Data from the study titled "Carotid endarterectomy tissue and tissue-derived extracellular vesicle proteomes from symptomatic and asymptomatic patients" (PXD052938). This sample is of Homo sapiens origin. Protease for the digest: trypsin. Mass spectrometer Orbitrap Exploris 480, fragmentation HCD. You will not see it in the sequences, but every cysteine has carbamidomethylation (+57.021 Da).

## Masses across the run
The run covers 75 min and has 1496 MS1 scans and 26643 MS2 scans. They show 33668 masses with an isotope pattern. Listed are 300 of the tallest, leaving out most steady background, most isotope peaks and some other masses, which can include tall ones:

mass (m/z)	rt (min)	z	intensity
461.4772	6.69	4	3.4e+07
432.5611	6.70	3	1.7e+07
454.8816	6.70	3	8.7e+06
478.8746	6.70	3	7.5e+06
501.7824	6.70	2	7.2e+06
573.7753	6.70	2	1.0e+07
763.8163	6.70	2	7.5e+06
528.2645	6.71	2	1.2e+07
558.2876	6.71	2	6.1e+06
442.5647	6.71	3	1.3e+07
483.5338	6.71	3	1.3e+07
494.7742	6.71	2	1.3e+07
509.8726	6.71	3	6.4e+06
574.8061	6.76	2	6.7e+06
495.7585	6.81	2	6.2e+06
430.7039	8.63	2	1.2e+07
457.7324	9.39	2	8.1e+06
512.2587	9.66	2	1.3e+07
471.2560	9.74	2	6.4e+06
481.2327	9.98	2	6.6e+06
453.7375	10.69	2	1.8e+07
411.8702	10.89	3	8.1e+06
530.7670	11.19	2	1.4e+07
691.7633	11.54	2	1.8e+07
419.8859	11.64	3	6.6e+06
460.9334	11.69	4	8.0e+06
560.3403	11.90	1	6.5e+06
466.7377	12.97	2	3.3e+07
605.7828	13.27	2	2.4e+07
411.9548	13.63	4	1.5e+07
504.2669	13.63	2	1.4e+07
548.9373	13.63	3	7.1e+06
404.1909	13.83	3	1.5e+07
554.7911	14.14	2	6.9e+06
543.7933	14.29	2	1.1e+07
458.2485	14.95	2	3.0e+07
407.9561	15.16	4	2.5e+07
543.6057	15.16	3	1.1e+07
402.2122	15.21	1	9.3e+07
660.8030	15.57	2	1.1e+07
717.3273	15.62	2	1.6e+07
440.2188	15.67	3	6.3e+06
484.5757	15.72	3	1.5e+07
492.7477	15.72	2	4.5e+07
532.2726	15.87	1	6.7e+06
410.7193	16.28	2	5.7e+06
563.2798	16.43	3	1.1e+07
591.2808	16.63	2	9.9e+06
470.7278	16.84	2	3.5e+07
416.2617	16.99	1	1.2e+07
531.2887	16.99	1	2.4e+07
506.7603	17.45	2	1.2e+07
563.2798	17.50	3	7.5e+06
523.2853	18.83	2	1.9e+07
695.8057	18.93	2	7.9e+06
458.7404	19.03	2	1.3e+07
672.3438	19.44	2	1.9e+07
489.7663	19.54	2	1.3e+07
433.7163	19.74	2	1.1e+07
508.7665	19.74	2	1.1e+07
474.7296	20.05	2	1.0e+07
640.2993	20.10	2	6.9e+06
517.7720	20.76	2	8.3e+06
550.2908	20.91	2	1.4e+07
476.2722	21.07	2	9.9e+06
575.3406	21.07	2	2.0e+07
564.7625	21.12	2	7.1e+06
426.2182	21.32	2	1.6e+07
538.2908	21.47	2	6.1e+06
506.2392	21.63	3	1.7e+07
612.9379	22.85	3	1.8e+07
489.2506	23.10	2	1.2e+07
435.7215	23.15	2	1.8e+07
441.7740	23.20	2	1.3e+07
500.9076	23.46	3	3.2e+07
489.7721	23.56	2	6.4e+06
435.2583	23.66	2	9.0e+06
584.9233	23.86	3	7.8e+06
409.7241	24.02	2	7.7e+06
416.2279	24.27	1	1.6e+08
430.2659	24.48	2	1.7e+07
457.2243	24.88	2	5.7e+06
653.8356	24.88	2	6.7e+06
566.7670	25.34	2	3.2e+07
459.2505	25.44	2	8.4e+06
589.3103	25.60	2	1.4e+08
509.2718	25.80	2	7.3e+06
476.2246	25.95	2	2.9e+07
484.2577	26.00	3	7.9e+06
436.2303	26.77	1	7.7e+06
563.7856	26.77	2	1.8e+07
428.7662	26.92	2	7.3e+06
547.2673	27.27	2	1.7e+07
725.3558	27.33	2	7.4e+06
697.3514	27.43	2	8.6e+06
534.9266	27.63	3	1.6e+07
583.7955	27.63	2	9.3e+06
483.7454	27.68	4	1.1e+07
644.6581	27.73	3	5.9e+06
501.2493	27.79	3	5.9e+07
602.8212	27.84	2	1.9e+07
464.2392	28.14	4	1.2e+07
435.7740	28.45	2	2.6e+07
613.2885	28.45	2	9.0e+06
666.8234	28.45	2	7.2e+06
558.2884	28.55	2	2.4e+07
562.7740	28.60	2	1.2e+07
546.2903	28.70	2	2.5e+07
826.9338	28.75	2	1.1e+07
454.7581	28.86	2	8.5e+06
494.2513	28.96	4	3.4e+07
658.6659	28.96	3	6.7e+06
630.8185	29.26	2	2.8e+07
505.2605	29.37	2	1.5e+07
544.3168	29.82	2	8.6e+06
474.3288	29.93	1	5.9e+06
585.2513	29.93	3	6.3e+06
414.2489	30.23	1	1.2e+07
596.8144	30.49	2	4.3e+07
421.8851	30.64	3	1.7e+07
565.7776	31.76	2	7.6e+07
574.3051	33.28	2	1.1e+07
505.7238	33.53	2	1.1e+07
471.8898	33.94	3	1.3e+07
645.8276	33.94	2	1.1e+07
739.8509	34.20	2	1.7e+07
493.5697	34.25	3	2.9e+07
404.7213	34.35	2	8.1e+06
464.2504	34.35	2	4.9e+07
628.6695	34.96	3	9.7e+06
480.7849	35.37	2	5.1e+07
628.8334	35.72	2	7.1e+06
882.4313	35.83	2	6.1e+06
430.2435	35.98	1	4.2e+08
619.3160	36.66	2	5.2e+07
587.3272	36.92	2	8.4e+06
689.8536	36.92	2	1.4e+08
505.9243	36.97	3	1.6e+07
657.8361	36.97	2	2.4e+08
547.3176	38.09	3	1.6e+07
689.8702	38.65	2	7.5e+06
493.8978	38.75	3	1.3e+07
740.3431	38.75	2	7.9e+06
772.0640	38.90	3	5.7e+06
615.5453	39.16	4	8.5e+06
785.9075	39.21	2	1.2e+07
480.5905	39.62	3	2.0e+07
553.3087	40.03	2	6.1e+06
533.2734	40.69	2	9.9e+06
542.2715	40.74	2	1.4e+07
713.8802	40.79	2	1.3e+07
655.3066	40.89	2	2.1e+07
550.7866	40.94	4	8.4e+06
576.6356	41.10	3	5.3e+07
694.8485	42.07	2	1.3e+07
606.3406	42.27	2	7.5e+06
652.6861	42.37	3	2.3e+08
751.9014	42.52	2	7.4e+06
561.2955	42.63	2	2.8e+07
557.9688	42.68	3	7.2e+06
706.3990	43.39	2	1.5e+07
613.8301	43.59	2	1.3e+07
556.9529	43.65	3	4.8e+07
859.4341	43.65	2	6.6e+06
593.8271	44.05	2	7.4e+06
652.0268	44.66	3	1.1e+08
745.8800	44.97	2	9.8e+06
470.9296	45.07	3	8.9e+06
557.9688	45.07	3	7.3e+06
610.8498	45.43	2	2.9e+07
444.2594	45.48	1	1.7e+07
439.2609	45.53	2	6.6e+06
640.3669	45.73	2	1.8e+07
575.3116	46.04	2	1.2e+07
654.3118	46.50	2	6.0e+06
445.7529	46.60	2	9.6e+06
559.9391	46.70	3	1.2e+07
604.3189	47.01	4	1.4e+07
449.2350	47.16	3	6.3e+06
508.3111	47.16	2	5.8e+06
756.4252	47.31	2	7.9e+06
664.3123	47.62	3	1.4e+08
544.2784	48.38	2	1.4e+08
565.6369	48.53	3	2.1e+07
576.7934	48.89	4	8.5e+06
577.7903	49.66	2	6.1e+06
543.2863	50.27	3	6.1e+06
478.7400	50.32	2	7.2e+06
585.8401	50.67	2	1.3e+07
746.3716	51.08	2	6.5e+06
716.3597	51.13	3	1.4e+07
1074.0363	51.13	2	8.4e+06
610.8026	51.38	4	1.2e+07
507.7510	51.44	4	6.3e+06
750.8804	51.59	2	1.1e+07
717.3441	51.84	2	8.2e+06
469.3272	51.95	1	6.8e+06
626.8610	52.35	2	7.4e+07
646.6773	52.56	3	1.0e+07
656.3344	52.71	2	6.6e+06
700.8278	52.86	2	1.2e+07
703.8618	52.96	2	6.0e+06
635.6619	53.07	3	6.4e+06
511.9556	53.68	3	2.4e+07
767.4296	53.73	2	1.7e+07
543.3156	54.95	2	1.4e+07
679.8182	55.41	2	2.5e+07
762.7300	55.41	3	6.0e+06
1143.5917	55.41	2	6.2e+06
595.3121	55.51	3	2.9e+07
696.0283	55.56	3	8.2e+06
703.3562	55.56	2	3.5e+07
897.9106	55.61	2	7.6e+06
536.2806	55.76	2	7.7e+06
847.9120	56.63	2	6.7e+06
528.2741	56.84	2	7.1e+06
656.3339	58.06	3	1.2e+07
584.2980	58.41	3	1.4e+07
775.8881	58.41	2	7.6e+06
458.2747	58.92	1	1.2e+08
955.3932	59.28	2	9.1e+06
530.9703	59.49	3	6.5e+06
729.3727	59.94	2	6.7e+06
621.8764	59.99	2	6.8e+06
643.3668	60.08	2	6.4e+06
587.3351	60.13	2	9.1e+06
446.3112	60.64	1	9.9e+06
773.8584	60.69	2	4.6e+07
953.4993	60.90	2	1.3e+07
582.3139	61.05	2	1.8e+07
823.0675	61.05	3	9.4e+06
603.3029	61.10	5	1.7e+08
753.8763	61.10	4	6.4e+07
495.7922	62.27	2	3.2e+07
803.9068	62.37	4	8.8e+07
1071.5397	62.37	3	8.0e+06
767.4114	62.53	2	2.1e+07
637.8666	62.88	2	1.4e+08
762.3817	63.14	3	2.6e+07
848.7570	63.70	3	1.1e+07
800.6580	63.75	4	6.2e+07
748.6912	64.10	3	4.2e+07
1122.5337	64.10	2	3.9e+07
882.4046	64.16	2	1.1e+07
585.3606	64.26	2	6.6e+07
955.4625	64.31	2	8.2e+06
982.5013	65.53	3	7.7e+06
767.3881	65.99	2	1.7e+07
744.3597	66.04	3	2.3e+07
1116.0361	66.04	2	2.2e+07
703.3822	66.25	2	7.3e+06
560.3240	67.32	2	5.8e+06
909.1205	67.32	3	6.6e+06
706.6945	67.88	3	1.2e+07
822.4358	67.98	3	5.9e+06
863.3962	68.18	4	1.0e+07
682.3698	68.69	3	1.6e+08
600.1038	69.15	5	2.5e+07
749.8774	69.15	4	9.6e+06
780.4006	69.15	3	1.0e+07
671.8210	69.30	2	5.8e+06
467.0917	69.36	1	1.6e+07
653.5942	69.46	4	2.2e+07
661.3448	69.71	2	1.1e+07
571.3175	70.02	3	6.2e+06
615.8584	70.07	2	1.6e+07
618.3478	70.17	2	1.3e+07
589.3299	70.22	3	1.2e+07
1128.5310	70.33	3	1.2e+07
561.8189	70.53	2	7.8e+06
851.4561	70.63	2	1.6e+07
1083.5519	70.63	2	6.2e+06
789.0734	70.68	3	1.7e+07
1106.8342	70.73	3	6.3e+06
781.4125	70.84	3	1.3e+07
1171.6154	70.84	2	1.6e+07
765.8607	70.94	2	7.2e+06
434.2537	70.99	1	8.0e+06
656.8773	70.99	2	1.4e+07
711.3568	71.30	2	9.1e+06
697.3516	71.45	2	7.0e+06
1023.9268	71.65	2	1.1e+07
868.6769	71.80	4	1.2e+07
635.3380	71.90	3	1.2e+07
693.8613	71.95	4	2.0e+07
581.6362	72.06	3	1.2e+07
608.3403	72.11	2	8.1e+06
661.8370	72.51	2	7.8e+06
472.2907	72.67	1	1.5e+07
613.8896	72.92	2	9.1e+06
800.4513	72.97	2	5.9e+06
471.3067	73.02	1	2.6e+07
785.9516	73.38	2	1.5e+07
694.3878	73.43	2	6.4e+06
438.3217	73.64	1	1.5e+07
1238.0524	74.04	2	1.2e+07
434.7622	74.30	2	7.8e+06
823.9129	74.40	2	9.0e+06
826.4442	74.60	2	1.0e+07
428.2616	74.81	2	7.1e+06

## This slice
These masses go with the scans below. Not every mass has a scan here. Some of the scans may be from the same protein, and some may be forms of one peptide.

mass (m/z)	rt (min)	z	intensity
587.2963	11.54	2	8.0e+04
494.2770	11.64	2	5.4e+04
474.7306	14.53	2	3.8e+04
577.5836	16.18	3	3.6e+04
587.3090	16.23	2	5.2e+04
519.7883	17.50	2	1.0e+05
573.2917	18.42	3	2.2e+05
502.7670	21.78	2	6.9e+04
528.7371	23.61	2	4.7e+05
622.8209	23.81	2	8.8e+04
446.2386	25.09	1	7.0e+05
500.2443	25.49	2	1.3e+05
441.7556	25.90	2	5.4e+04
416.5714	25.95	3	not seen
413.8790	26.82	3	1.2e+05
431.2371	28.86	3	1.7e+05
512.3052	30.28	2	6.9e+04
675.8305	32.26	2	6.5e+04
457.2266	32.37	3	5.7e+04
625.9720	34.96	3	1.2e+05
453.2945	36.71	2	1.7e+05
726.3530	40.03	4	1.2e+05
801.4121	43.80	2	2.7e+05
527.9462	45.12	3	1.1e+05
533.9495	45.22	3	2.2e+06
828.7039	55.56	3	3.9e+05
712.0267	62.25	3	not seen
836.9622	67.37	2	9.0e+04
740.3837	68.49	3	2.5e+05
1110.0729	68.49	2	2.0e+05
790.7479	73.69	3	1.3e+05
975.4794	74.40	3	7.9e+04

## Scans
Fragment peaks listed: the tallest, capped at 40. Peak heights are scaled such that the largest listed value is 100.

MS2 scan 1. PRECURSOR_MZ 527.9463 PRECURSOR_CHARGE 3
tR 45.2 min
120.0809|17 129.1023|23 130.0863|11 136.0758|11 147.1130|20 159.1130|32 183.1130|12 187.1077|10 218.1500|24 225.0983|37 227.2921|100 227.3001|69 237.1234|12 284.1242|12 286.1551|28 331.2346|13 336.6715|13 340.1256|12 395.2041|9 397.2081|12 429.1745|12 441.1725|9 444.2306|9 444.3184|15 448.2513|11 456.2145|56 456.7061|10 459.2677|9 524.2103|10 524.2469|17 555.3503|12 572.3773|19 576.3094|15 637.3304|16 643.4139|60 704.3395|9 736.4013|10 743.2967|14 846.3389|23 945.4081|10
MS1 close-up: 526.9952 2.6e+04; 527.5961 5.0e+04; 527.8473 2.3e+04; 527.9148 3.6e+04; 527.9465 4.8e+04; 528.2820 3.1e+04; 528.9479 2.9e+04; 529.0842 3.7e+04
Candidate peptides:
* SHDTTSNT[Dehydrated]LAQLLAK [0.80]
* SHDTT[Dehydrated]SNTLAQLLAK [0.05]
These differ only in where the modification sits.
Source protein: Caveolae-associated protein 3 (CAVIN3, Q969G5)
Fragment ions (first sequence):
- y1-H2O, 129.1023
- y1-NH3, 130.0863
- y1, 147.1130
- y2, 218.1500
- b2, 225.0983
- y3, 331.2346
- b3, 340.1256
- b4, 441.1725
- y4, 444.3184
- b5-H2O, 524.2103
- y5-NH3, 555.3503
- y5, 572.3773
- y6, 643.4139
- b7, 743.2967

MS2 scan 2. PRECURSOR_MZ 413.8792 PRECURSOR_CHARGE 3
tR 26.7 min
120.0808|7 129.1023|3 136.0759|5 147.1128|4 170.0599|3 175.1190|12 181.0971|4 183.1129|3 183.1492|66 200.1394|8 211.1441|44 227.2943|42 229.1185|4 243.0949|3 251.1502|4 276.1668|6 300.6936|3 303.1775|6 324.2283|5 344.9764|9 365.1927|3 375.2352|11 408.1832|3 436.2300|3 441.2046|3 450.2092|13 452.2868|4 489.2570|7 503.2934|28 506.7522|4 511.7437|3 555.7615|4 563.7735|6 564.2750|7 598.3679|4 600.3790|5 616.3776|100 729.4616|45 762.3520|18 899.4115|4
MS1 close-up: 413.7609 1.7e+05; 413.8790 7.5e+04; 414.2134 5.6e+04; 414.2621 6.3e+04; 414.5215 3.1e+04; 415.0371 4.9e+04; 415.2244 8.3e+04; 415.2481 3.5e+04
Candidate peptides:
* LNLHSADWQR [0.99]
Source protein: Dystrophin (DMD, P11532)
Fragment ions:
- y1, 175.1190
- a2, 200.1394
- y2, 303.1775
- y7-H2O^2, 441.2046
- y7^2, 450.2092
- y3, 489.2570
- y8^2, 506.7522
- y9^2, 563.7735
- y9^2 isotope, 564.2750
- y6, 762.3520
- y7, 899.4115

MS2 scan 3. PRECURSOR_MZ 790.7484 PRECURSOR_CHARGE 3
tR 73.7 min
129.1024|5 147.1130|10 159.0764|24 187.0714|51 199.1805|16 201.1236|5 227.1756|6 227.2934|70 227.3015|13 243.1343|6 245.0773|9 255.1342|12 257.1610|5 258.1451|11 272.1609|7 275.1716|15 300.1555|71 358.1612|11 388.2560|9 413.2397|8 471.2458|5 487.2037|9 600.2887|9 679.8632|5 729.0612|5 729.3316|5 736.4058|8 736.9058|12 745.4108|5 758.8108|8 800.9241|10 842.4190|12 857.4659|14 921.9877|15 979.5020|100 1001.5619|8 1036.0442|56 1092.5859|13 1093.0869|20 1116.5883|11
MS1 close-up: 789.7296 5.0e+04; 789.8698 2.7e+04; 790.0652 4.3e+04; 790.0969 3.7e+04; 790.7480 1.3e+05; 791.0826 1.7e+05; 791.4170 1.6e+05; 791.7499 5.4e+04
Candidate peptides:
* DALIDELELELDQKDELIQK [0.99]
Source protein: Isoform Beta of cGMP-dependent protein kinase 1 (PRKG1, Q13976-2)
Fragment ions:
- y1-H2O, 129.1024
- y1, 147.1130
- a2, 159.0764
- b2, 187.0714
- internal LI-CO, 199.1805
- internal LI, 227.1756
- internal EL, 243.1343
- internal DE, 245.0773
- y2-H2O, 257.1610
- y2-NH3, 258.1451
- a3, 272.1609
- y2, 275.1716
- b3, 300.1555
- internal IDE, 358.1612
- y3, 388.2560
- b4, 413.2397
- internal LIDE, 471.2458
- internal DELE, 487.2037
- y11^2, 679.8632
- y12^2, 736.4058
- y12^2 isotope, 736.9058
- y6, 745.4108
- y13^2, 800.9241
- y14^2, 857.4659
- y15^2, 921.9877
- y16^2, 979.5020
- y8, 1001.5619
- y17^2, 1036.0442
- y18^2, 1092.5859
- y18^2 isotope, 1093.0869
- y9, 1116.5883

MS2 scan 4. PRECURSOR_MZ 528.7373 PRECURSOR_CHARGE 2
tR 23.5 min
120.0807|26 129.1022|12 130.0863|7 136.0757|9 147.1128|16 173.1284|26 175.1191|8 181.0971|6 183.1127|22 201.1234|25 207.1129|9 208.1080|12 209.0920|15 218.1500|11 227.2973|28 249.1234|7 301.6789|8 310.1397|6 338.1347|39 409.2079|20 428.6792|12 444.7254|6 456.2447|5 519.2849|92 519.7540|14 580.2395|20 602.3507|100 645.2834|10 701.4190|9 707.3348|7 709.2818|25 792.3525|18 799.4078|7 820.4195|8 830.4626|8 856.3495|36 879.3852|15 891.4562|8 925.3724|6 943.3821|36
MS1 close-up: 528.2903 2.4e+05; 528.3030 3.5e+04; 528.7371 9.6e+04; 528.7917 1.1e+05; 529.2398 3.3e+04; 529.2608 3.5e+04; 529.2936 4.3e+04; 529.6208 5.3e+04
Candidate peptides:
* LSFEEM[Oxidation]ER [0.99]
Source protein: Nexilin (NEXN, Q0ZGT2)
Fragment ions:
- F immonium, 120.0807
- a2, 173.1284
- y1, 175.1191
- b2-H2O, 183.1127
- b2, 201.1234
- y6^2, 428.6792
- y4, 580.2395
- y5-CH4SO, 645.2834
- y5, 709.2818
- y6-CH4SO, 792.3525
- y6, 856.3495
- y7-CH4SO, 879.3852
- y7-H2O, 925.3724
- y7, 943.3821

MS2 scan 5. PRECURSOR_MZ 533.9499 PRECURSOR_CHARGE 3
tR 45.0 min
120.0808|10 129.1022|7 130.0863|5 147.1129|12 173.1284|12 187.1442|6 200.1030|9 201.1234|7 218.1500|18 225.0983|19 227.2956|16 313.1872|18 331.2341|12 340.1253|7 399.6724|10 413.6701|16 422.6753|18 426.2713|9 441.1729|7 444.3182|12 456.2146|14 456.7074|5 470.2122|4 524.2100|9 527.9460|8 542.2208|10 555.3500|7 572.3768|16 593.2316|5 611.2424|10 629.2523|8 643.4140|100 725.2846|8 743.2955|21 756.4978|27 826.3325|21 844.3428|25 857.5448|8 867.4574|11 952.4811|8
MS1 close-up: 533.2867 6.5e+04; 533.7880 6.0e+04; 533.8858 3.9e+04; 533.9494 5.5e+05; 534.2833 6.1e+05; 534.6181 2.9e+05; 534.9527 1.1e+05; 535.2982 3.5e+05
Candidate peptides:
* SHDTTSNTLAQLLAK [0.99]
Source protein: Caveolae-associated protein 3 (CAVIN3, Q969G5)
Fragment ions:
- y1-H2O, 129.1022
- y1-NH3, 130.0863
- y1, 147.1129
- internal AQ, 200.1030
- y2-NH3, 201.1234
- y2, 218.1500
- b2, 225.0983
- internal LAQ, 313.1872
- y3, 331.2341
- b3, 340.1253
- b8-H2O^2, 413.6701
- b8^2, 422.6753
- internal LAQL, 426.2713
- b4, 441.1729
- y4, 444.3182
- b9-H2O^2, 470.2122
- b5-H2O, 524.2100
- prec-H2O^3, 527.9460
- b5, 542.2208
- y5-NH3, 555.3500
- y5, 572.3768
- b6-H2O, 611.2424
- b6, 629.2523
- y6, 643.4140
- b7-H2O, 725.2846
- b7, 743.2955
- y7, 756.4978
- b8-H2O, 826.3325
- b8, 844.3428
- y8, 857.5448

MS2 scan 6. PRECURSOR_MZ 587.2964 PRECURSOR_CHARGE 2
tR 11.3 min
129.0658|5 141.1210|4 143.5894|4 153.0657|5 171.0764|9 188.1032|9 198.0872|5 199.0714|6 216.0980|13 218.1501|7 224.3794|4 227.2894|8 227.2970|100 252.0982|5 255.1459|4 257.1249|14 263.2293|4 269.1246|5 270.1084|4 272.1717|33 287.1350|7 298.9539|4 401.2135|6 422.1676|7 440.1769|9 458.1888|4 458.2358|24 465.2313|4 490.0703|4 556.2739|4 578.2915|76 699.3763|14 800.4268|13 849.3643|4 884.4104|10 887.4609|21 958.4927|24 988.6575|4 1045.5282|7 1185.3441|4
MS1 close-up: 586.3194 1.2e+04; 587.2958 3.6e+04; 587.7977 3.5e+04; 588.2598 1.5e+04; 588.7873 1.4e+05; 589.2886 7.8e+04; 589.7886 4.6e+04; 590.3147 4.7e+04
Candidate peptides:
* QSASTLQGEPR [0.99]
Source protein: Isoform Beta of cGMP-dependent protein kinase 1 (PRKG1, Q13976-2)
Fragment ions:
- a2, 188.1032
- b2-H2O, 198.0872
- b2-NH3, 199.0714
- b2, 216.0980
- y2-NH3, 255.1459
- b3-H2O, 269.1246
- b3-NH3, 270.1084
- y2, 272.1717
- b3, 287.1350
- y3, 401.2135
- b5-NH3, 458.1888
- y4, 458.2358
- prec-H2O^2, 578.2915
- y6, 699.3763
- y7, 800.4268
- b9-H2O, 884.4104
- y8, 887.4609
- y9, 958.4927
- y10, 1045.5282

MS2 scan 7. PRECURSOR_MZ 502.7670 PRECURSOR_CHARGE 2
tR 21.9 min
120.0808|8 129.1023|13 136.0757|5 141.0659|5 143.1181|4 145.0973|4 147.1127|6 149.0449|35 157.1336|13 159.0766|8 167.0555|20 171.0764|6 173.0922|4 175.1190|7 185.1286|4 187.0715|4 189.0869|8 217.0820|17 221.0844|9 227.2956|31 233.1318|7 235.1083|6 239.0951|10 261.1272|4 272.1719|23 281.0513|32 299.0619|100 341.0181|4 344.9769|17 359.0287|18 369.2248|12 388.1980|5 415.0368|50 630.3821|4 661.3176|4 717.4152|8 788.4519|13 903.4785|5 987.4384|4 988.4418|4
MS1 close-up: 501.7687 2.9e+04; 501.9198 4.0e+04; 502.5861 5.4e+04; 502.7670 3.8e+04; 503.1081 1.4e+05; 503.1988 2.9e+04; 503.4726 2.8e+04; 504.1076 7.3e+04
Candidate peptides:
* TDASILQEK [0.90]
Source protein: Dystrophin (DMD, P11532)
Fragment ions:
- y1-H2O, 129.1023
- y1, 147.1127
- a2, 189.0869
- b2, 217.0820
- y5, 630.3821
- y6, 717.4152
- y7, 788.4519
- y8, 903.4785

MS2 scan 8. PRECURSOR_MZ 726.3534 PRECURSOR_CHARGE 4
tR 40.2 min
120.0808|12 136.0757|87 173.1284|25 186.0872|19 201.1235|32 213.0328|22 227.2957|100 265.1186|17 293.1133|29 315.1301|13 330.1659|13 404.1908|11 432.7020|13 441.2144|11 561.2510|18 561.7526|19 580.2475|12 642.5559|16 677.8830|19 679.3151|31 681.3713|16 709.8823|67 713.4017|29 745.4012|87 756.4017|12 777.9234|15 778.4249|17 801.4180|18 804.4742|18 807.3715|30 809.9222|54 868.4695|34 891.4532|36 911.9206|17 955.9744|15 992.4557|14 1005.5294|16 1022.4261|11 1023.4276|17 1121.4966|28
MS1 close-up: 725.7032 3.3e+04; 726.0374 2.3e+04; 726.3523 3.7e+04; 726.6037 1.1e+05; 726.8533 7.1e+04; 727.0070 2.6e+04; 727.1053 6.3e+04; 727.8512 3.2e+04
Candidate peptides:
* LATM[Dioxidation]MVQGQEYEAGGSVIHPLNLHM[Oxidation]K [0.20]
* LATMM[Dioxidation]VQGQEYEAGGSVIHPLNLHM[Oxidation]K [0.15]
These differ only in where the modification sits.
Source protein: Prenylcysteine oxidase 1 (PCYOX1, Q9UHG3), if the peptide is right
Fragment ions (first sequence):
- Y immonium, 136.0757
- internal QG, 186.0872
- internal EY-CO, 265.1186
- internal EY, 293.1133
- internal GQE, 315.1301
- b5, 580.2475
- y13-CH4SO^2, 677.8830
- b6, 679.3151
- y12^2, 681.3713
- y13^2, 709.8823
- y14-CH4SO^2, 713.4017
- y14^2, 745.4012
- y15-CH4SO^2, 777.9234
- y15-CH4SO^2 isotope, 778.4249
- y7-CH4SO, 804.4742
- b7, 807.3715
- y15^2, 809.9222
- y7, 868.4695
- y16^2, 891.4532
- y17^2, 955.9744
- b9, 992.4557
- y8, 1005.5294
- b10, 1121.4966

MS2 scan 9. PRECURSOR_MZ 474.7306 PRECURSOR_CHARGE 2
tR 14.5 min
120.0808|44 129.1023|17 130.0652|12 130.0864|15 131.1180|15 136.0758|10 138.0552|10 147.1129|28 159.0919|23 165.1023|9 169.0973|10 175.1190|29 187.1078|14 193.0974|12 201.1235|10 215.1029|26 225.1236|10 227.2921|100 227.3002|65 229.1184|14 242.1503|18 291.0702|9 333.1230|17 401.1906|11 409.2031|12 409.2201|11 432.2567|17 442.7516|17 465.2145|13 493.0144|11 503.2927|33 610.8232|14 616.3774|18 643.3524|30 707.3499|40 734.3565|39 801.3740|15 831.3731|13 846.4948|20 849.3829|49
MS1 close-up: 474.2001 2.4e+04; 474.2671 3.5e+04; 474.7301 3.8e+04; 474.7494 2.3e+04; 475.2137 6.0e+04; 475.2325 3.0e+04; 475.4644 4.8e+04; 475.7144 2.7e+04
Candidate peptides:
* VDTEDIEK [0.90]
Source protein: SUMO-activating enzyme subunit 1 (SAE1, Q9UBE0)
Fragment ions:
- y1-H2O, 129.1023
- y1-NH3, 130.0864
- y1, 147.1129
- a2, 187.1078
- b2, 215.1029
- y6, 734.3565
- y7-H2O, 831.3731
- y7, 849.3829

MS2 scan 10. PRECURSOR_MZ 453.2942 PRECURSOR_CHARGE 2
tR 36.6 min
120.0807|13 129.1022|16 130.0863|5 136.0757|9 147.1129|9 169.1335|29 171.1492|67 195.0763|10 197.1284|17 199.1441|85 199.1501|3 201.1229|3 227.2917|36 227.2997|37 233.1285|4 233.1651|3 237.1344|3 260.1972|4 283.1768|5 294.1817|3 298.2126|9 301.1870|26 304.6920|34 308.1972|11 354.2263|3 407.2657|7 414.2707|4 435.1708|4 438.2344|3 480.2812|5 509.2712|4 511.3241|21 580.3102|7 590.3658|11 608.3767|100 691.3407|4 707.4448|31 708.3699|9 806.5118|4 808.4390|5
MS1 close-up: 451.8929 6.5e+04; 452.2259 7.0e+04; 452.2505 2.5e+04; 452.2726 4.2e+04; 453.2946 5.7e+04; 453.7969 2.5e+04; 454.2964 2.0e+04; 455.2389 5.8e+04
Candidate peptides:
* VVVPPLPGK [0.99]
Source protein: Sorting nexin-3 (SNX3, O60493)
Fragment ions:
- y1-H2O, 129.1022
- y1-NH3, 130.0863
- y1, 147.1129
- internal VP-CO, 169.1335
- a2, 171.1492
- internal VP, 197.1284
- b2, 199.1441
- y3-H2O, 283.1768
- internal VPP, 294.1817
- b3, 298.2126
- y3, 301.1870
- y6^2, 304.6920
- internal PPL, 308.1972
- y7^2, 354.2263
- internal VPPL, 407.2657
- y4, 414.2707
- y5, 511.3241
- y6, 608.3767
- y7, 707.4448
- y8, 806.5118

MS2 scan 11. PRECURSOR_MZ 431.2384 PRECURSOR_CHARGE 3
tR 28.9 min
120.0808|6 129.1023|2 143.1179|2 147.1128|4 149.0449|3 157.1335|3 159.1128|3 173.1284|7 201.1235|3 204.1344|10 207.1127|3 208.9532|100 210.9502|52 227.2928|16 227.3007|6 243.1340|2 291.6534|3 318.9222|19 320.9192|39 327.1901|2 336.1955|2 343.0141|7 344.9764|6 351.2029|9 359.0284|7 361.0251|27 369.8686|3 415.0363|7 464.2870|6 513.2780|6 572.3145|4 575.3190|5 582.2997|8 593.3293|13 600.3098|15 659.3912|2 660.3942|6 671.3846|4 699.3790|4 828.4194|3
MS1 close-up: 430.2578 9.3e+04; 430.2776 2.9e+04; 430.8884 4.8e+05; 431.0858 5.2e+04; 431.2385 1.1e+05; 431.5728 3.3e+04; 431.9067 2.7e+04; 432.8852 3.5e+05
Candidate peptides:
* VRAGESVELFGK [0.99]
Source protein: Myosin light chain kinase, smooth muscle (MYLK, Q15746)
Fragment ions:
- b2-NH3^2, 120.0808
- y1-H2O, 129.1023
- y1, 147.1128
- y2, 204.1344
- b6-H2O^2, 291.6534
- y3, 351.2029
- y4, 464.2870
- b5, 513.2780
- a6, 572.3145
- y5-H2O, 575.3190
- b6-H2O, 582.2997
- y5, 593.3293
- b6, 600.3098
- a7, 671.3846
- b7, 699.3790
- b8, 828.4194

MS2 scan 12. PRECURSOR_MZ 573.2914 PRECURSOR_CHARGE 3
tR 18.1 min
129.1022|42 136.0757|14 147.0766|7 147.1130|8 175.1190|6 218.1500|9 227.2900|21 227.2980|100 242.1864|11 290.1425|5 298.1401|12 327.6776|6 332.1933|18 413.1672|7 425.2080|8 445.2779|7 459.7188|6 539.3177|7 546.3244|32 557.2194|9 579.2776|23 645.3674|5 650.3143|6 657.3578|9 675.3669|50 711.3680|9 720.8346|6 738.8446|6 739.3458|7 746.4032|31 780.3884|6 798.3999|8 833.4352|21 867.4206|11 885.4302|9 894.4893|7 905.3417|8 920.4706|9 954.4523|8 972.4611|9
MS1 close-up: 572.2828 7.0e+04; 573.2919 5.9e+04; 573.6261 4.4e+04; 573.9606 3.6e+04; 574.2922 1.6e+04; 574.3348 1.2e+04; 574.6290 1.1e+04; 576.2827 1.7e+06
Candidate peptides:
* KLPAEN[Deamidated]GSSSAETLNAK [0.98]
Source protein: Myosin light chain kinase, smooth muscle (MYLK, Q15746)
Fragment ions:
- y1-H2O, 129.1022
- y1, 147.1130
- y2, 218.1500
- b2, 242.1864
- internal PAE, 298.1401
- b6^2, 327.6776
- y3, 332.1933
- internal PAEN[Deamidated], 413.1672
- y4, 445.2779
- b5, 539.3177
- y5, 546.3244
- internal PAEN[Deamidated]GS, 557.2194
- y6-H2O, 657.3578
- y6, 675.3669
- b7, 711.3680
- y15^2, 738.8446
- y15^2 isotope, 739.3458
- y7, 746.4032
- b8-H2O, 780.3884
- b8, 798.3999
- y8, 833.4352
- b9-H2O, 867.4206
- b9, 885.4302
- y9, 920.4706
- b10-H2O, 954.4523
- b10, 972.4611

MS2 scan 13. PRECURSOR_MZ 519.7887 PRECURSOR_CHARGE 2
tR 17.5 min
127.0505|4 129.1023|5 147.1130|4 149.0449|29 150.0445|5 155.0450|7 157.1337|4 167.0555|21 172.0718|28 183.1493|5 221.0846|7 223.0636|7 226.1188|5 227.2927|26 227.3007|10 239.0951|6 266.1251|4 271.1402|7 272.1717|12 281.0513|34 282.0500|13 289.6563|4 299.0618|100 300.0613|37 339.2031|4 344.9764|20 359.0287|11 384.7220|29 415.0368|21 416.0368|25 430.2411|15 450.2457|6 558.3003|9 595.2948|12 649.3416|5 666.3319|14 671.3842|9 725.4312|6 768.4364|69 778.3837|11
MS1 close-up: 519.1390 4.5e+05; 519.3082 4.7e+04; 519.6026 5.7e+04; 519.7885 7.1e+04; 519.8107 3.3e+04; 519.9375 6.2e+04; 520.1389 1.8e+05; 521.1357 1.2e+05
Candidate peptides:
* GNVPLQPSAR [0.99]
Source protein: Myosin light chain kinase, smooth muscle (MYLK, Q15746)
Fragment ions:
- b2-NH3, 155.0450
- b2, 172.0718
- b3, 271.1402
- internal PLQ, 339.2031
- y7^2, 384.7220
- y4, 430.2411
- y5, 558.3003
- y6, 671.3842
- y7, 768.4364
Further peaks fit a co-eluting peptide: HQALQAEIAGHEPR (3+), giving b2 266.1251, y2 272.1717, b4 450.2457, y5 595.2948, b6 649.3416, y6 666.3319, b7 778.3837

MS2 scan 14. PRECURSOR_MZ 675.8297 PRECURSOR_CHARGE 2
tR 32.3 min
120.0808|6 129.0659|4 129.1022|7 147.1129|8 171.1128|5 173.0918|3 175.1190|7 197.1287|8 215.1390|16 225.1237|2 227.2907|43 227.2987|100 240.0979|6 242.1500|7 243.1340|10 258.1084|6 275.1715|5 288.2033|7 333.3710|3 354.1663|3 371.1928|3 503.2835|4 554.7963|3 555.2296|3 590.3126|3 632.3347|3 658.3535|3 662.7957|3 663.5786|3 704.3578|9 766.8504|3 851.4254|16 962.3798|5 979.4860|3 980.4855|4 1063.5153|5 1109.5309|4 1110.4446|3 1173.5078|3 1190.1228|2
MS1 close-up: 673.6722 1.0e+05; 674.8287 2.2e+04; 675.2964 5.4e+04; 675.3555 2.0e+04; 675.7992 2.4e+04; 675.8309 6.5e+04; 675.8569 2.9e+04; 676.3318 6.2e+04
Candidate peptides:
* ELEQFNSDIQK [0.99]
Source protein: Dystrophin (DMD, P11532)
Fragment ions:
- F immonium, 120.0808
- y1-H2O, 129.1022
- y1, 147.1129
- a2, 215.1390
- b2-H2O, 225.1237
- b2, 243.1340
- y2, 275.1715
- b3-H2O, 354.1663
- internal LEQ, 371.1928
- y4, 503.2835
- y5, 590.3126
- y6, 704.3578
- y7, 851.4254
- y8, 979.4860
- y8 isotope, 980.4855

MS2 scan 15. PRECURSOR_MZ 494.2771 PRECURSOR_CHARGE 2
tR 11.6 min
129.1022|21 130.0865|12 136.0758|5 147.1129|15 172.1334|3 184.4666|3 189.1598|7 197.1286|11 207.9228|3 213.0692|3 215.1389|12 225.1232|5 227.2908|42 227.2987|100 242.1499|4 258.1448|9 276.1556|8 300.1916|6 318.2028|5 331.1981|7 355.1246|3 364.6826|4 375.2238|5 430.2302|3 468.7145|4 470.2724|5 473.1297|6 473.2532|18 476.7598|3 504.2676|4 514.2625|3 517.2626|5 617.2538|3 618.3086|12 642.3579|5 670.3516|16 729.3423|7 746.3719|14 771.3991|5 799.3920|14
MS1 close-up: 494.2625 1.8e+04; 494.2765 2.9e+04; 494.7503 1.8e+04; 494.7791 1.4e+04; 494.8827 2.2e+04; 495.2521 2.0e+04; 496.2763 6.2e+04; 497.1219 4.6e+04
Candidate peptides:
* KLQNELDK [0.99]
Source protein: Isoform Beta of cGMP-dependent protein kinase 1 (PRKG1, Q13976-2)
Fragment ions:
- y1-H2O, 129.1022
- y1-NH3, 130.0865
- y1, 147.1129
- y6-H2O^2, 364.6826
- y3, 375.2238
- y7^2, 430.2302
- y4, 504.2676
- y5, 618.3086
- y6-NH3, 729.3423
- y6, 746.3719

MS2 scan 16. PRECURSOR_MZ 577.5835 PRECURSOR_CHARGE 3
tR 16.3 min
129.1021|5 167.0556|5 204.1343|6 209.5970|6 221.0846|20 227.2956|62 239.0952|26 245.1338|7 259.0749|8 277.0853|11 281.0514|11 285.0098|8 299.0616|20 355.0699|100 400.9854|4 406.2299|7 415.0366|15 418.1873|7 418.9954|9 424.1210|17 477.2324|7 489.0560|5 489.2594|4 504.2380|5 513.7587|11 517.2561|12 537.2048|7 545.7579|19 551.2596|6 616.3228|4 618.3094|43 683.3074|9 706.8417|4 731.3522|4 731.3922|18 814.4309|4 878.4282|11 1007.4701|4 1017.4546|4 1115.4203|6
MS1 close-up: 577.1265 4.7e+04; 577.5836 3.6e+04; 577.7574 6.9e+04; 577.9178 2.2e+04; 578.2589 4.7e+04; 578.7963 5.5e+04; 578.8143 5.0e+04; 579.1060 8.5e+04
Candidate peptides:
* RNM[Oxidation]VVDDDSPEM[Oxidation]YK [0.90]
Source protein: Nexilin (NEXN, Q0ZGT2)
Fragment ions:
- y1-H2O, 129.1021
- b3^2, 209.5970
- b3, 418.1873
- a4, 489.2594
- b4, 517.2561
- b5, 616.3228
- y5, 683.3074
- b6, 731.3522
- y9, 1115.4203
Further peaks fit a co-eluting peptide: M[Oxidation]EM[Oxidation]LPDTTGK (2+), giving y2 204.1343, b2 277.0853, y4 406.2299, b3 424.1210, b4 537.2048, y6 618.3094, y7 731.3922, y8 878.4282, y9 1007.4701

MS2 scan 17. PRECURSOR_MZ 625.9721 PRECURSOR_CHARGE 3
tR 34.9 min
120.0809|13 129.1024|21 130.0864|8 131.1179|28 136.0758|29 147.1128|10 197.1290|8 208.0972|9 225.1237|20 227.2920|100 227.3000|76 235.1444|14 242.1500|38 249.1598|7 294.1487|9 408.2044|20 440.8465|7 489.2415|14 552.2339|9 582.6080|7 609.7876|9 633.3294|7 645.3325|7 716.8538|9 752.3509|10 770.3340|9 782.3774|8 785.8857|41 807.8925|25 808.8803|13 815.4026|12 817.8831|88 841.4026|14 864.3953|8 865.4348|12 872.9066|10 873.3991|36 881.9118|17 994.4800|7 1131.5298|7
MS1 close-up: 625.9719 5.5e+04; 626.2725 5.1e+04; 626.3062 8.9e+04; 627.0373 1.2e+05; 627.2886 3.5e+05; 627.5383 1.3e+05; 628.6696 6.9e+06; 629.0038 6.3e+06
Candidate peptides:
* IQSDLTSHEISLEEM[Oxidation]K [0.99]
Source protein: Dystrophin (DMD, P11532)
Fragment ions:
- y1-H2O, 129.1024
- y1-NH3, 130.0864
- y1, 147.1128
- b2-NH3, 225.1237
- b2, 242.1500
- y2, 294.1487
- y4, 552.2339
- y10^2, 609.7876
- y12^2, 716.8538
- y6, 752.3509
- y14-CH4SO^2, 785.8857
- y14-H2O^2, 808.8803
- y14^2, 817.8831
- y7, 865.4348
- y15-H2O^2, 872.9066
- y15-NH3^2, 873.3991
- y15^2, 881.9118
- y8, 994.4800
- y9, 1131.5298

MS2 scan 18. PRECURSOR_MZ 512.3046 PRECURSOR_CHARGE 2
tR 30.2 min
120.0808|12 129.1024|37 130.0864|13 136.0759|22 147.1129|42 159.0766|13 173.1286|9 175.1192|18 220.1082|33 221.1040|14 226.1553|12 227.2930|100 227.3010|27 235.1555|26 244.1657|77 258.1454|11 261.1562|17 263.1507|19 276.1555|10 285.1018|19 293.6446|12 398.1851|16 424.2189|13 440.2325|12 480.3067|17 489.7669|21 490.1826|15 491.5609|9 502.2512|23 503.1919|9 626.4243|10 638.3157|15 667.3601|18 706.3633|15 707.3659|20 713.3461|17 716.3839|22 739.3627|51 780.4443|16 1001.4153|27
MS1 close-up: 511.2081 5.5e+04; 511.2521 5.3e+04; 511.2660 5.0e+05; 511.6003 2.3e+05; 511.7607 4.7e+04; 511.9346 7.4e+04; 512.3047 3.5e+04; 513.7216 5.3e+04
Candidate peptides:
* M[Oxidation]HLGLVIPK [0.99]
Source protein: Aspartyl/asparaginyl beta-hydroxylase (ASPH, Q12797)
Fragment ions:
- y1-H2O, 129.1024
- y1-NH3, 130.0864
- y1, 147.1129
- b2-CH4SO, 221.1040
- y2-H2O, 226.1553
- y2, 244.1657
- b2, 285.1018
- b3, 398.1851
- prec-CH4SO^2, 480.3067
- y6, 626.4243
- b6, 667.3601
- b7, 780.4443

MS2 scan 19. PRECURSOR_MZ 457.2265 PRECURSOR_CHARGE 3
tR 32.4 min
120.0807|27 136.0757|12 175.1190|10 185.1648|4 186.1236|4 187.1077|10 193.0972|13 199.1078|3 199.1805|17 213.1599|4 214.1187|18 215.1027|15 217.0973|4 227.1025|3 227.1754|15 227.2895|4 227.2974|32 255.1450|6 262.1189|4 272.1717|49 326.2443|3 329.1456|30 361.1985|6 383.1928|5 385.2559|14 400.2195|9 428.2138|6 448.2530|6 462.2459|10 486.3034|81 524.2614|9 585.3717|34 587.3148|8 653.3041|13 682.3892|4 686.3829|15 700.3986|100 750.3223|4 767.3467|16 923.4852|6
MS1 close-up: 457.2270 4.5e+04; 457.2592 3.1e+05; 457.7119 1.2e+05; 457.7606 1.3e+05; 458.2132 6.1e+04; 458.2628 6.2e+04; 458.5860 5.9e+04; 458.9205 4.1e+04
Candidate peptides:
* GYPEPQVTWHR [0.60]
Source protein: Myosin light chain kinase, smooth muscle (MYLK, Q15746), if the peptide is right
Fragment ions:
- Y immonium, 136.0757
- y1, 175.1190
- a2, 193.0972
- y7^2, 462.2459
- y7, 923.4852
Further peaks fit a co-eluting peptide: GGVDVTLPR (2+), giving b3 214.1187, y2 272.1717, b4 329.1456, y3 385.2559, b5 428.2138, y4 486.3034, y5 585.3717, y6 700.3986

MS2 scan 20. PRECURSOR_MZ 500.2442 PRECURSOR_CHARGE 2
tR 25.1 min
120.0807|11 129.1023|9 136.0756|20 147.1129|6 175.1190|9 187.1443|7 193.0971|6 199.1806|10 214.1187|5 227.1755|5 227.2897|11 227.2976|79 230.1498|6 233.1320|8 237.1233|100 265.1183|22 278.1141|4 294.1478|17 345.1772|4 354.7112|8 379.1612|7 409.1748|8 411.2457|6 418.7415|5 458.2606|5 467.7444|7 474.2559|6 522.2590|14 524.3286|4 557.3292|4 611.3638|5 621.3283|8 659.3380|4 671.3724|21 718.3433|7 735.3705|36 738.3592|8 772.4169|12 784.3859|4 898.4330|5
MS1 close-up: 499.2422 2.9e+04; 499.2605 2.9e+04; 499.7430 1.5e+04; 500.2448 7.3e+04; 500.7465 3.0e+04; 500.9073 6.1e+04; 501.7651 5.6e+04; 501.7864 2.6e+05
Candidate peptides:
* TYNVLDM[Oxidation]K [0.99]
Source protein: Complement C4-B (C4B, P0C0L5) (or a close relative)
Fragment ions:
- y1-H2O, 129.1023
- Y immonium, 136.0756
- y1, 147.1129
- internal NV, 214.1187
- y2-CH4SO, 230.1498
- a2, 237.1233
- b2, 265.1183
- internal YN, 278.1141
- y2, 294.1478
- y3-CH4SO, 345.1772
- b3, 379.1612
- y3, 409.1748
- y4-CH4SO, 458.2606
- y4, 522.2590
- y5-CH4SO, 557.3292
- y5, 621.3283
- y6-CH4SO, 671.3724
- y6-NH3, 718.3433
- y6, 735.3705
- y7, 898.4330

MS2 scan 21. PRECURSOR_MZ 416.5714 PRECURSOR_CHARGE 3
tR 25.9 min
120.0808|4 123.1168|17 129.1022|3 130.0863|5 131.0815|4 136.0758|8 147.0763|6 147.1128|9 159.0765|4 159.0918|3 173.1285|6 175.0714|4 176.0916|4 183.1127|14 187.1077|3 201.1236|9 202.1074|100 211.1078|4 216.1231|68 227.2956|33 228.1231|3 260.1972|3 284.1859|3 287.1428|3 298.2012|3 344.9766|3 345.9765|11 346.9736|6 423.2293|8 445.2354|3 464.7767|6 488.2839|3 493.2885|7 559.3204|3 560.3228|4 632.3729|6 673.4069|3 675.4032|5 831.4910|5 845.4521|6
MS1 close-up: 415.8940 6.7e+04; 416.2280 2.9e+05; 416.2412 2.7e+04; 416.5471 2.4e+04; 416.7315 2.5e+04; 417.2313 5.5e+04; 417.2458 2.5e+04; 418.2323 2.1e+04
Candidate peptides:
* VYGPGVEKTGLK [0.90]
Source protein: Filamin-C (FLNC, Q14315)
Fragment ions:
- y1-H2O, 129.1022
- y1-NH3, 130.0863
- Y immonium, 136.0758
- y1, 147.1128
- y4-NH3^2, 201.1236
- y2, 260.1972
- y9^2, 464.7767
- y10^2, 493.2885
- y6, 675.4032
- y8, 831.4910

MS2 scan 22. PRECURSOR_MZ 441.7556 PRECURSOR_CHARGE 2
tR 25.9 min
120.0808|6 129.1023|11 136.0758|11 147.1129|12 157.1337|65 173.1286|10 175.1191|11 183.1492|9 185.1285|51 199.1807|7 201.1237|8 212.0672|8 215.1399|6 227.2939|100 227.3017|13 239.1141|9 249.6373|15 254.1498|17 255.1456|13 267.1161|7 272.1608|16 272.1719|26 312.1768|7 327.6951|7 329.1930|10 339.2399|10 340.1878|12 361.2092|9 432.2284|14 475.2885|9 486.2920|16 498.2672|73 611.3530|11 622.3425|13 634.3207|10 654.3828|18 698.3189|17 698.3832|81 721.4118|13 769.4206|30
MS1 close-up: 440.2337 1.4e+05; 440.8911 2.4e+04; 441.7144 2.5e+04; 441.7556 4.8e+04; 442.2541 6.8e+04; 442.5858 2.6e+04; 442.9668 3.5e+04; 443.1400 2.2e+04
Candidate peptides:
* LASLPEPR [0.99]
Source protein: Dystrophin (DMD, P11532)
Fragment ions:
- a2, 157.1337
- internal SL-CO, 173.1286
- y1, 175.1191
- b2, 185.1285
- internal SL, 201.1237
- y4^2, 249.6373
- b3-H2O, 254.1498
- y2-NH3, 255.1456
- b3, 272.1608
- y2, 272.1719
- internal LPE, 340.1878
- y4, 498.2672
- y5, 611.3530
- y6, 698.3832
- y7, 769.4206

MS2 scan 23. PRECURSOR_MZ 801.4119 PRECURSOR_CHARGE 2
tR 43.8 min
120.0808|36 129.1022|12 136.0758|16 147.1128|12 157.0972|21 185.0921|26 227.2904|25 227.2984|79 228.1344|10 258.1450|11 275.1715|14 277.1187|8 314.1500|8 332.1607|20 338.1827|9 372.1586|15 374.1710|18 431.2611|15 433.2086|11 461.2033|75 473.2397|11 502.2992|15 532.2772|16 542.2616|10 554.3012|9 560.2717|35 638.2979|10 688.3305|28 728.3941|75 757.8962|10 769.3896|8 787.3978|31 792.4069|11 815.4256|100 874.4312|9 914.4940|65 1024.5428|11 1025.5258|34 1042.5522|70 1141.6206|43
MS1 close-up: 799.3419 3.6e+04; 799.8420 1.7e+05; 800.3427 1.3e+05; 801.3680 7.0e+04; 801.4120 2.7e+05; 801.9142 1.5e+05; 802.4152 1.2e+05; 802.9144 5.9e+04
Candidate peptides:
* SPFEVQVSPEAGVQK [0.99]
Source protein: Filamin-C (FLNC, Q14315)
Fragment ions:
- F immonium, 120.0808
- y1-H2O, 129.1022
- y1, 147.1128
- a2, 157.0972
- b2, 185.0921
- internal VQ, 228.1344
- y2-NH3, 258.1450
- y2, 275.1715
- internal FE, 277.1187
- b3-H2O, 314.1500
- b3, 332.1607
- internal PFE, 374.1710
- y4, 431.2611
- a4, 433.2086
- b4, 461.2033
- internal PFEV, 473.2397
- y5, 502.2992
- a5, 532.2772
- b5-H2O, 542.2616
- b5, 560.2717
- b6, 688.3305
- y7, 728.3941
- y14^2, 757.8962
- b7-H2O, 769.3896
- b7, 787.3978
- prec-H2O^2, 792.4069
- y8, 815.4256
- b8, 874.4312
- y9, 914.4940
- y10-H2O, 1024.5428
- y10-NH3, 1025.5258
- y10, 1042.5522
- y11, 1141.6206

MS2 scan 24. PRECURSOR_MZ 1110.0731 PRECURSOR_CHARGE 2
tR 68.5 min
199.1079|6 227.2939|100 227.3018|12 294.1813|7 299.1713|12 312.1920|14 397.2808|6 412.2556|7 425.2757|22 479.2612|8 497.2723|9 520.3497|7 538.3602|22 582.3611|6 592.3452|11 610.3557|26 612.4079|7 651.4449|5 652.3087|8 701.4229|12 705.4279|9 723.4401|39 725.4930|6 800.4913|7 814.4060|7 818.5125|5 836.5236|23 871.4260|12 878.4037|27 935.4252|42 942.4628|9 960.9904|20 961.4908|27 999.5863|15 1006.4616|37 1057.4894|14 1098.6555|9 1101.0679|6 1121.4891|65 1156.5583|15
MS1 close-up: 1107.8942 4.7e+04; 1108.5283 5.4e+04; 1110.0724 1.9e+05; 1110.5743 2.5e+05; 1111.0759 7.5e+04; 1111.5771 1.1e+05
Candidate peptides:
* IGQPTLLLYVDAGPETM[Oxidation]TQR [0.99]
Source protein: Adenylate kinase isoenzyme 1 (AK1, P00568)
Fragment ions:
- internal PT, 199.1079
- internal PTL-H2O, 294.1813
- b3, 299.1713
- internal PTL, 312.1920
- internal PTLL, 425.2757
- b5-H2O, 479.2612
- b5, 497.2723
- internal PTLLL, 538.3602
- a6, 582.3611
- b6-H2O, 592.3452
- b6, 610.3557
- y5, 652.3087
- internal PTLLLY, 701.4229
- b7-H2O, 705.4279
- b7, 723.4401
- y7-CH4SO, 814.4060
- b8-H2O, 818.5125
- b8, 836.5236
- y8-CH4SO, 871.4260
- y7, 878.4037
- y8, 935.4252
- y9-CH4SO, 942.4628
- y17^2, 960.9904
- y17^2 isotope, 961.4908
- b9, 999.5863
- y9, 1006.4616
- y10-CH4SO, 1057.4894
- b10, 1098.6555
- prec-H2O^2, 1101.0679
- y10, 1121.4891
- y11-CH4SO, 1156.5583

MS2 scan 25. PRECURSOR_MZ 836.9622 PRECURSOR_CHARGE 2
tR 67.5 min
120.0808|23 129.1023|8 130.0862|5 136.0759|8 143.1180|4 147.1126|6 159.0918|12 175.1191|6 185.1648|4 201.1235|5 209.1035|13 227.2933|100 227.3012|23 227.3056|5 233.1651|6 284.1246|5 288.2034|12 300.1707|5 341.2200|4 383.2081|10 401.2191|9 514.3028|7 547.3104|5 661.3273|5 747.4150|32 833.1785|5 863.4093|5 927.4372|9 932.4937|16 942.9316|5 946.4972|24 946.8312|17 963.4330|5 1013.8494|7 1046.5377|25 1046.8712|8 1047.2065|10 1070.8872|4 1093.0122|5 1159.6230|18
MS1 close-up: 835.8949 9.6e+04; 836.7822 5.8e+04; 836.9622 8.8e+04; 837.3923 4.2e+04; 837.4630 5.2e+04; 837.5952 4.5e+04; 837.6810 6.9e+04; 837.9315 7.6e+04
Candidate peptides:
* ITWLLNGQPIQYAR [0.90]
Source protein: Myosin light chain kinase, smooth muscle (MYLK, Q15746)
Fragment ions:
- Y immonium, 136.0759
- W immonium, 159.0918
- y1, 175.1191
- internal LLN, 341.2200
- b3-H2O, 383.2081
- b3, 401.2191
- b4, 514.3028
- y6, 747.4150
- y8, 932.4937
- y9, 1046.5377
- y10, 1159.6230

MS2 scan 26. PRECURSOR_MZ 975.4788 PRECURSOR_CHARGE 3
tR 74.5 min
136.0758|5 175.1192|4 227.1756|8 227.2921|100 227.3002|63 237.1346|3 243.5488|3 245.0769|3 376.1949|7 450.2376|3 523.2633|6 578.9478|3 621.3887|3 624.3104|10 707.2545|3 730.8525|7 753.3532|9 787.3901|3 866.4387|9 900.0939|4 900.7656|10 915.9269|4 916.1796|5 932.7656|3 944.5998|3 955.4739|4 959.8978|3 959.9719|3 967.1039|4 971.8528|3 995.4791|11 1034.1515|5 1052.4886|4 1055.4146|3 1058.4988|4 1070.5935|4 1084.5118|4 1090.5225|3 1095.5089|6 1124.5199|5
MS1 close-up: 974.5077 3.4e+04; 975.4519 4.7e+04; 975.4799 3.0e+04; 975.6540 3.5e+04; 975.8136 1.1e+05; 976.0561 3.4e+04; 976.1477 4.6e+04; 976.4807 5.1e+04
Candidate peptides:
* ILAQTLTDGGVM[Oxidation]DELINEELETFNSR [0.90]
Source protein: Dystrophin (DMD, P11532)
Fragment ions:
- y1, 175.1192
- b2, 227.1756
- y3, 376.1949
- y4, 523.2633
- y5, 624.3104
- y6, 753.3532
- y7, 866.4387
- y24^3, 900.0939
- y8, 995.4791
- y9, 1124.5199

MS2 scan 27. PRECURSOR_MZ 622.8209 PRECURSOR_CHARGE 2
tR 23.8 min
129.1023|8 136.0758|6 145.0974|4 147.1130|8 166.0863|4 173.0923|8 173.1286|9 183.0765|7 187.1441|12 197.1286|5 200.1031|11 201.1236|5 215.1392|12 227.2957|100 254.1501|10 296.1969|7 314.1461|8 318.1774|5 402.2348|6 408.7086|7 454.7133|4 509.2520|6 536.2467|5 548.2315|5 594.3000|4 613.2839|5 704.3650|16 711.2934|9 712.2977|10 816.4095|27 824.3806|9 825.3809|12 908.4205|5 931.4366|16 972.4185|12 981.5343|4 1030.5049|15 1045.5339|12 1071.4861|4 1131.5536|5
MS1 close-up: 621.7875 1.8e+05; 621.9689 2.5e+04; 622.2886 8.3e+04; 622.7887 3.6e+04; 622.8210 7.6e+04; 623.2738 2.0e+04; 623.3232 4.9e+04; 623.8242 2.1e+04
Candidate peptides:
* ITVDPTTDGPTK [0.90]
Source protein: Collagen alpha-1(XII) chain (COL12A1, Q99715)
Fragment ions:
- y1-H2O, 129.1023
- y1, 147.1130
- a2, 187.1441
- b2-H2O, 197.1286
- b2, 215.1392
- b3-H2O, 296.1969
- y4, 402.2348
- y8^2, 408.7086
- y8, 816.4095
- y9, 931.4366
- y10, 1030.5049
- y11, 1131.5536

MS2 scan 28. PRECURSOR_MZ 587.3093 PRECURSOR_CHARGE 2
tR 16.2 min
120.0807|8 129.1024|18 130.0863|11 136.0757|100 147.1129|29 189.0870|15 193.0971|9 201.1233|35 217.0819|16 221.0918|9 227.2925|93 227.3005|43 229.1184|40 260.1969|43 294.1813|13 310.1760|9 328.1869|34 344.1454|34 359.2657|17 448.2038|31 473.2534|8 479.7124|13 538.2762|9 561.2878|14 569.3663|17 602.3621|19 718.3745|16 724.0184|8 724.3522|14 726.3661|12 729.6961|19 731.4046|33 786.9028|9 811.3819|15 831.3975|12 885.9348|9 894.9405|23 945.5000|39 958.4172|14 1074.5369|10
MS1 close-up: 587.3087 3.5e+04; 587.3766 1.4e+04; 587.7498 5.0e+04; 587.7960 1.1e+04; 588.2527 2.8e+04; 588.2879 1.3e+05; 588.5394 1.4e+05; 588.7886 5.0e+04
Candidate peptides:
* VEDVEALDRK [0.99]
Source protein: Glycogen phosphorylase, brain form (PYGB, P11216)
Fragment ions:
- y1-H2O, 129.1024
- y1-NH3, 130.0863
- y1, 147.1129
- a2, 201.1233
- b2, 229.1184
- b3, 344.1454
- y8^2, 473.2534
- y5, 602.3621
- y6, 731.4046
- y8, 945.5000
- y9, 1074.5369

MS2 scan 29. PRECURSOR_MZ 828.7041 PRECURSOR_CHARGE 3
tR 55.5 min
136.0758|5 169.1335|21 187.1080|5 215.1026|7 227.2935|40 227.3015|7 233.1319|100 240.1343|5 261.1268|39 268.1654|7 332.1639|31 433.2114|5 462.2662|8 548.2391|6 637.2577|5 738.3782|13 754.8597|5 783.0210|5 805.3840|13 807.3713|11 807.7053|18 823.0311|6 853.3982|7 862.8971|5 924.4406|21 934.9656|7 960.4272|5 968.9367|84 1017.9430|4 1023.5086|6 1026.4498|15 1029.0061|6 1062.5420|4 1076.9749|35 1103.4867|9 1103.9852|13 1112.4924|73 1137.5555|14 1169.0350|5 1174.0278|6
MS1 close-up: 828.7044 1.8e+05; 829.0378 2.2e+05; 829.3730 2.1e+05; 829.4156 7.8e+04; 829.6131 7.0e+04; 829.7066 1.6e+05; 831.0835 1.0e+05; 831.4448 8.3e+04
Candidate peptides:
* M[Oxidation]IATDPDDTHAYNVADFESLSR [0.99]
Source protein: Collagen alpha-1(XII) chain (COL12A1, Q99715)
Fragment ions:
- Y immonium, 136.0758
- a2, 233.1319
- b2, 261.1268
- b3-CH4SO, 268.1654
- b3, 332.1639
- b4, 433.2114
- y4, 462.2662
- b5, 548.2391
- internal PDDTHA, 637.2577
- y6, 738.3782
- y13^2, 754.8597
- y14^2, 805.3840
- prec-CH4SO^3, 807.3713
- prec-CH4SO^3 isotope, 807.7053
- prec-NH3^3, 823.0311
- y7, 853.3982
- y15^2, 862.8971
- y8, 924.4406
- y17-NH3^2, 960.4272
- y17^2, 968.9367
- y18-NH3^2, 1017.9430
- y9, 1023.5086
- y18^2, 1026.4498
- y19^2, 1076.9749
- y20-NH3^2, 1103.9852
- y20^2, 1112.4924
- y10, 1137.5555
- y21^2, 1169.0350

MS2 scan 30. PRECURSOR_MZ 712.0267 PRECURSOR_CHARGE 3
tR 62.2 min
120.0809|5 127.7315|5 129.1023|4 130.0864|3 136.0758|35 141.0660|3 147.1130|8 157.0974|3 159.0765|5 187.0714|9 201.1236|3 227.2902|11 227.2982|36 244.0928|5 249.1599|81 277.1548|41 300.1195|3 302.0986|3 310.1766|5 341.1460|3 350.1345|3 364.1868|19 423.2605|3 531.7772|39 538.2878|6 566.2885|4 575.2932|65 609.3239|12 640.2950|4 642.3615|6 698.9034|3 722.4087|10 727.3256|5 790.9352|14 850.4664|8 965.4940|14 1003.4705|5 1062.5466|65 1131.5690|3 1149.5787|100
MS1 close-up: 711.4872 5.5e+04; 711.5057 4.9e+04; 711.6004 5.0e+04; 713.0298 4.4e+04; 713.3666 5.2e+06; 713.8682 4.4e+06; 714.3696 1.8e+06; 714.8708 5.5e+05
Candidate peptides: no reliable match

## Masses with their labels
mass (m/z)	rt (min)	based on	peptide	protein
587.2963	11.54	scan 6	QSASTLQGEPR	PRKG1
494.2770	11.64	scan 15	KLQNELDK	PRKG1
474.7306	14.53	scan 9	VDTEDIEK	SAE1
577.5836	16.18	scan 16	RNM[Oxidation]VVDDDSPEM[Oxidation]YK	NEXN
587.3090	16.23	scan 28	VEDVEALDRK	PYGB
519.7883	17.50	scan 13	GNVPLQPSAR	MYLK
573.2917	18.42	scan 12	KLPAEN[Deamidated]GSSSAETLNAK	MYLK
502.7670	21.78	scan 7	TDASILQEK	DMD
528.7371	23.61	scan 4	LSFEEM[Oxidation]ER	NEXN
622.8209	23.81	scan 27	ITVDPTTDGPTK	COL12A1
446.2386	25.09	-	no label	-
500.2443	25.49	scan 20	TYNVLDM[Oxidation]K	C4B (or a close relative)
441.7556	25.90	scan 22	LASLPEPR	DMD
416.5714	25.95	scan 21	VYGPGVEKTGLK	FLNC
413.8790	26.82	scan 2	LNLHSADWQR	DMD
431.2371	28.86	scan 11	VRAGESVELFGK	MYLK
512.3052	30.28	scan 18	M[Oxidation]HLGLVIPK	ASPH
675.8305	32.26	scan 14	ELEQFNSDIQK	DMD
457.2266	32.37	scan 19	GYPEPQVTWHR (uncertain)	MYLK, if the peptide is right
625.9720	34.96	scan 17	IQSDLTSHEISLEEM[Oxidation]K	DMD
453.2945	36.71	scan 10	VVVPPLPGK	SNX3
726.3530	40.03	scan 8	LATM[Dioxidation]MVQGQEYEAGGSVIHPLNLHM[Oxidation]K (only a guess)	PCYOX1, if the peptide is right
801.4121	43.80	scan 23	SPFEVQVSPEAGVQK	FLNC
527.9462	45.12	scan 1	SHDTTSNT[Dehydrated]LAQLLAK (site uncertain)	CAVIN3
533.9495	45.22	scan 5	SHDTTSNTLAQLLAK	CAVIN3
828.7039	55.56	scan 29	M[Oxidation]IATDPDDTHAYNVADFESLSR	COL12A1
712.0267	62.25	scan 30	no label	-
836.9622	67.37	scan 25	ITWLLNGQPIQYAR	MYLK
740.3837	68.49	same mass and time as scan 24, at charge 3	IGQPTLLLYVDAGPETM[Oxidation]TQR	AK1
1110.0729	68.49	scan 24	IGQPTLLLYVDAGPETM[Oxidation]TQR	AK1
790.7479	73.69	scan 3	DALIDELELELDQKDELIQK	PRKG1
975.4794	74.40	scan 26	ILAQTLTDGGVM[Oxidation]DELINEELETFNSR	DMD

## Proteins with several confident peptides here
- Scans 2, 7, 14, 17, 22 and 26: 6 peptides of Dystrophin (DMD, P11532). These scans cover residues 1325-1350, 1413-1428, 1782-1792, 1900-1907, 2176-2184 and 2918-2927 of its 3685 residues.
- Scans 3, 6 and 15: 3 peptides of Isoform Beta of cGMP-dependent protein kinase 1 (PRKG1, Q13976-2). These scans cover residues 22-48 and 63-73 of its 686 residues.
- Scans 4 and 16: 2 peptides of Nexilin (NEXN, Q0ZGT2). These scans cover residues 312-319 and 349-362 of its 675 residues.
- Scans 11, 12, 13 and 25: 4 peptides of Myosin light chain kinase, smooth muscle (MYLK, Q15746). These scans cover residues 197-206, 545-558, 990-1006 and 1249-1260 of its 1914 residues. Scan 19 may belong here too.
- Scans 21 and 23: 2 peptides of Filamin-C (FLNC, Q14315). These scans cover residues 559-573 and 769-780 of its 2725 residues.
- Scans 27 and 29: 2 peptides of Collagen alpha-1(XII) chain (COL12A1, Q99715). These scans cover residues 57-68 and 1345-1366 of its 3063 residues.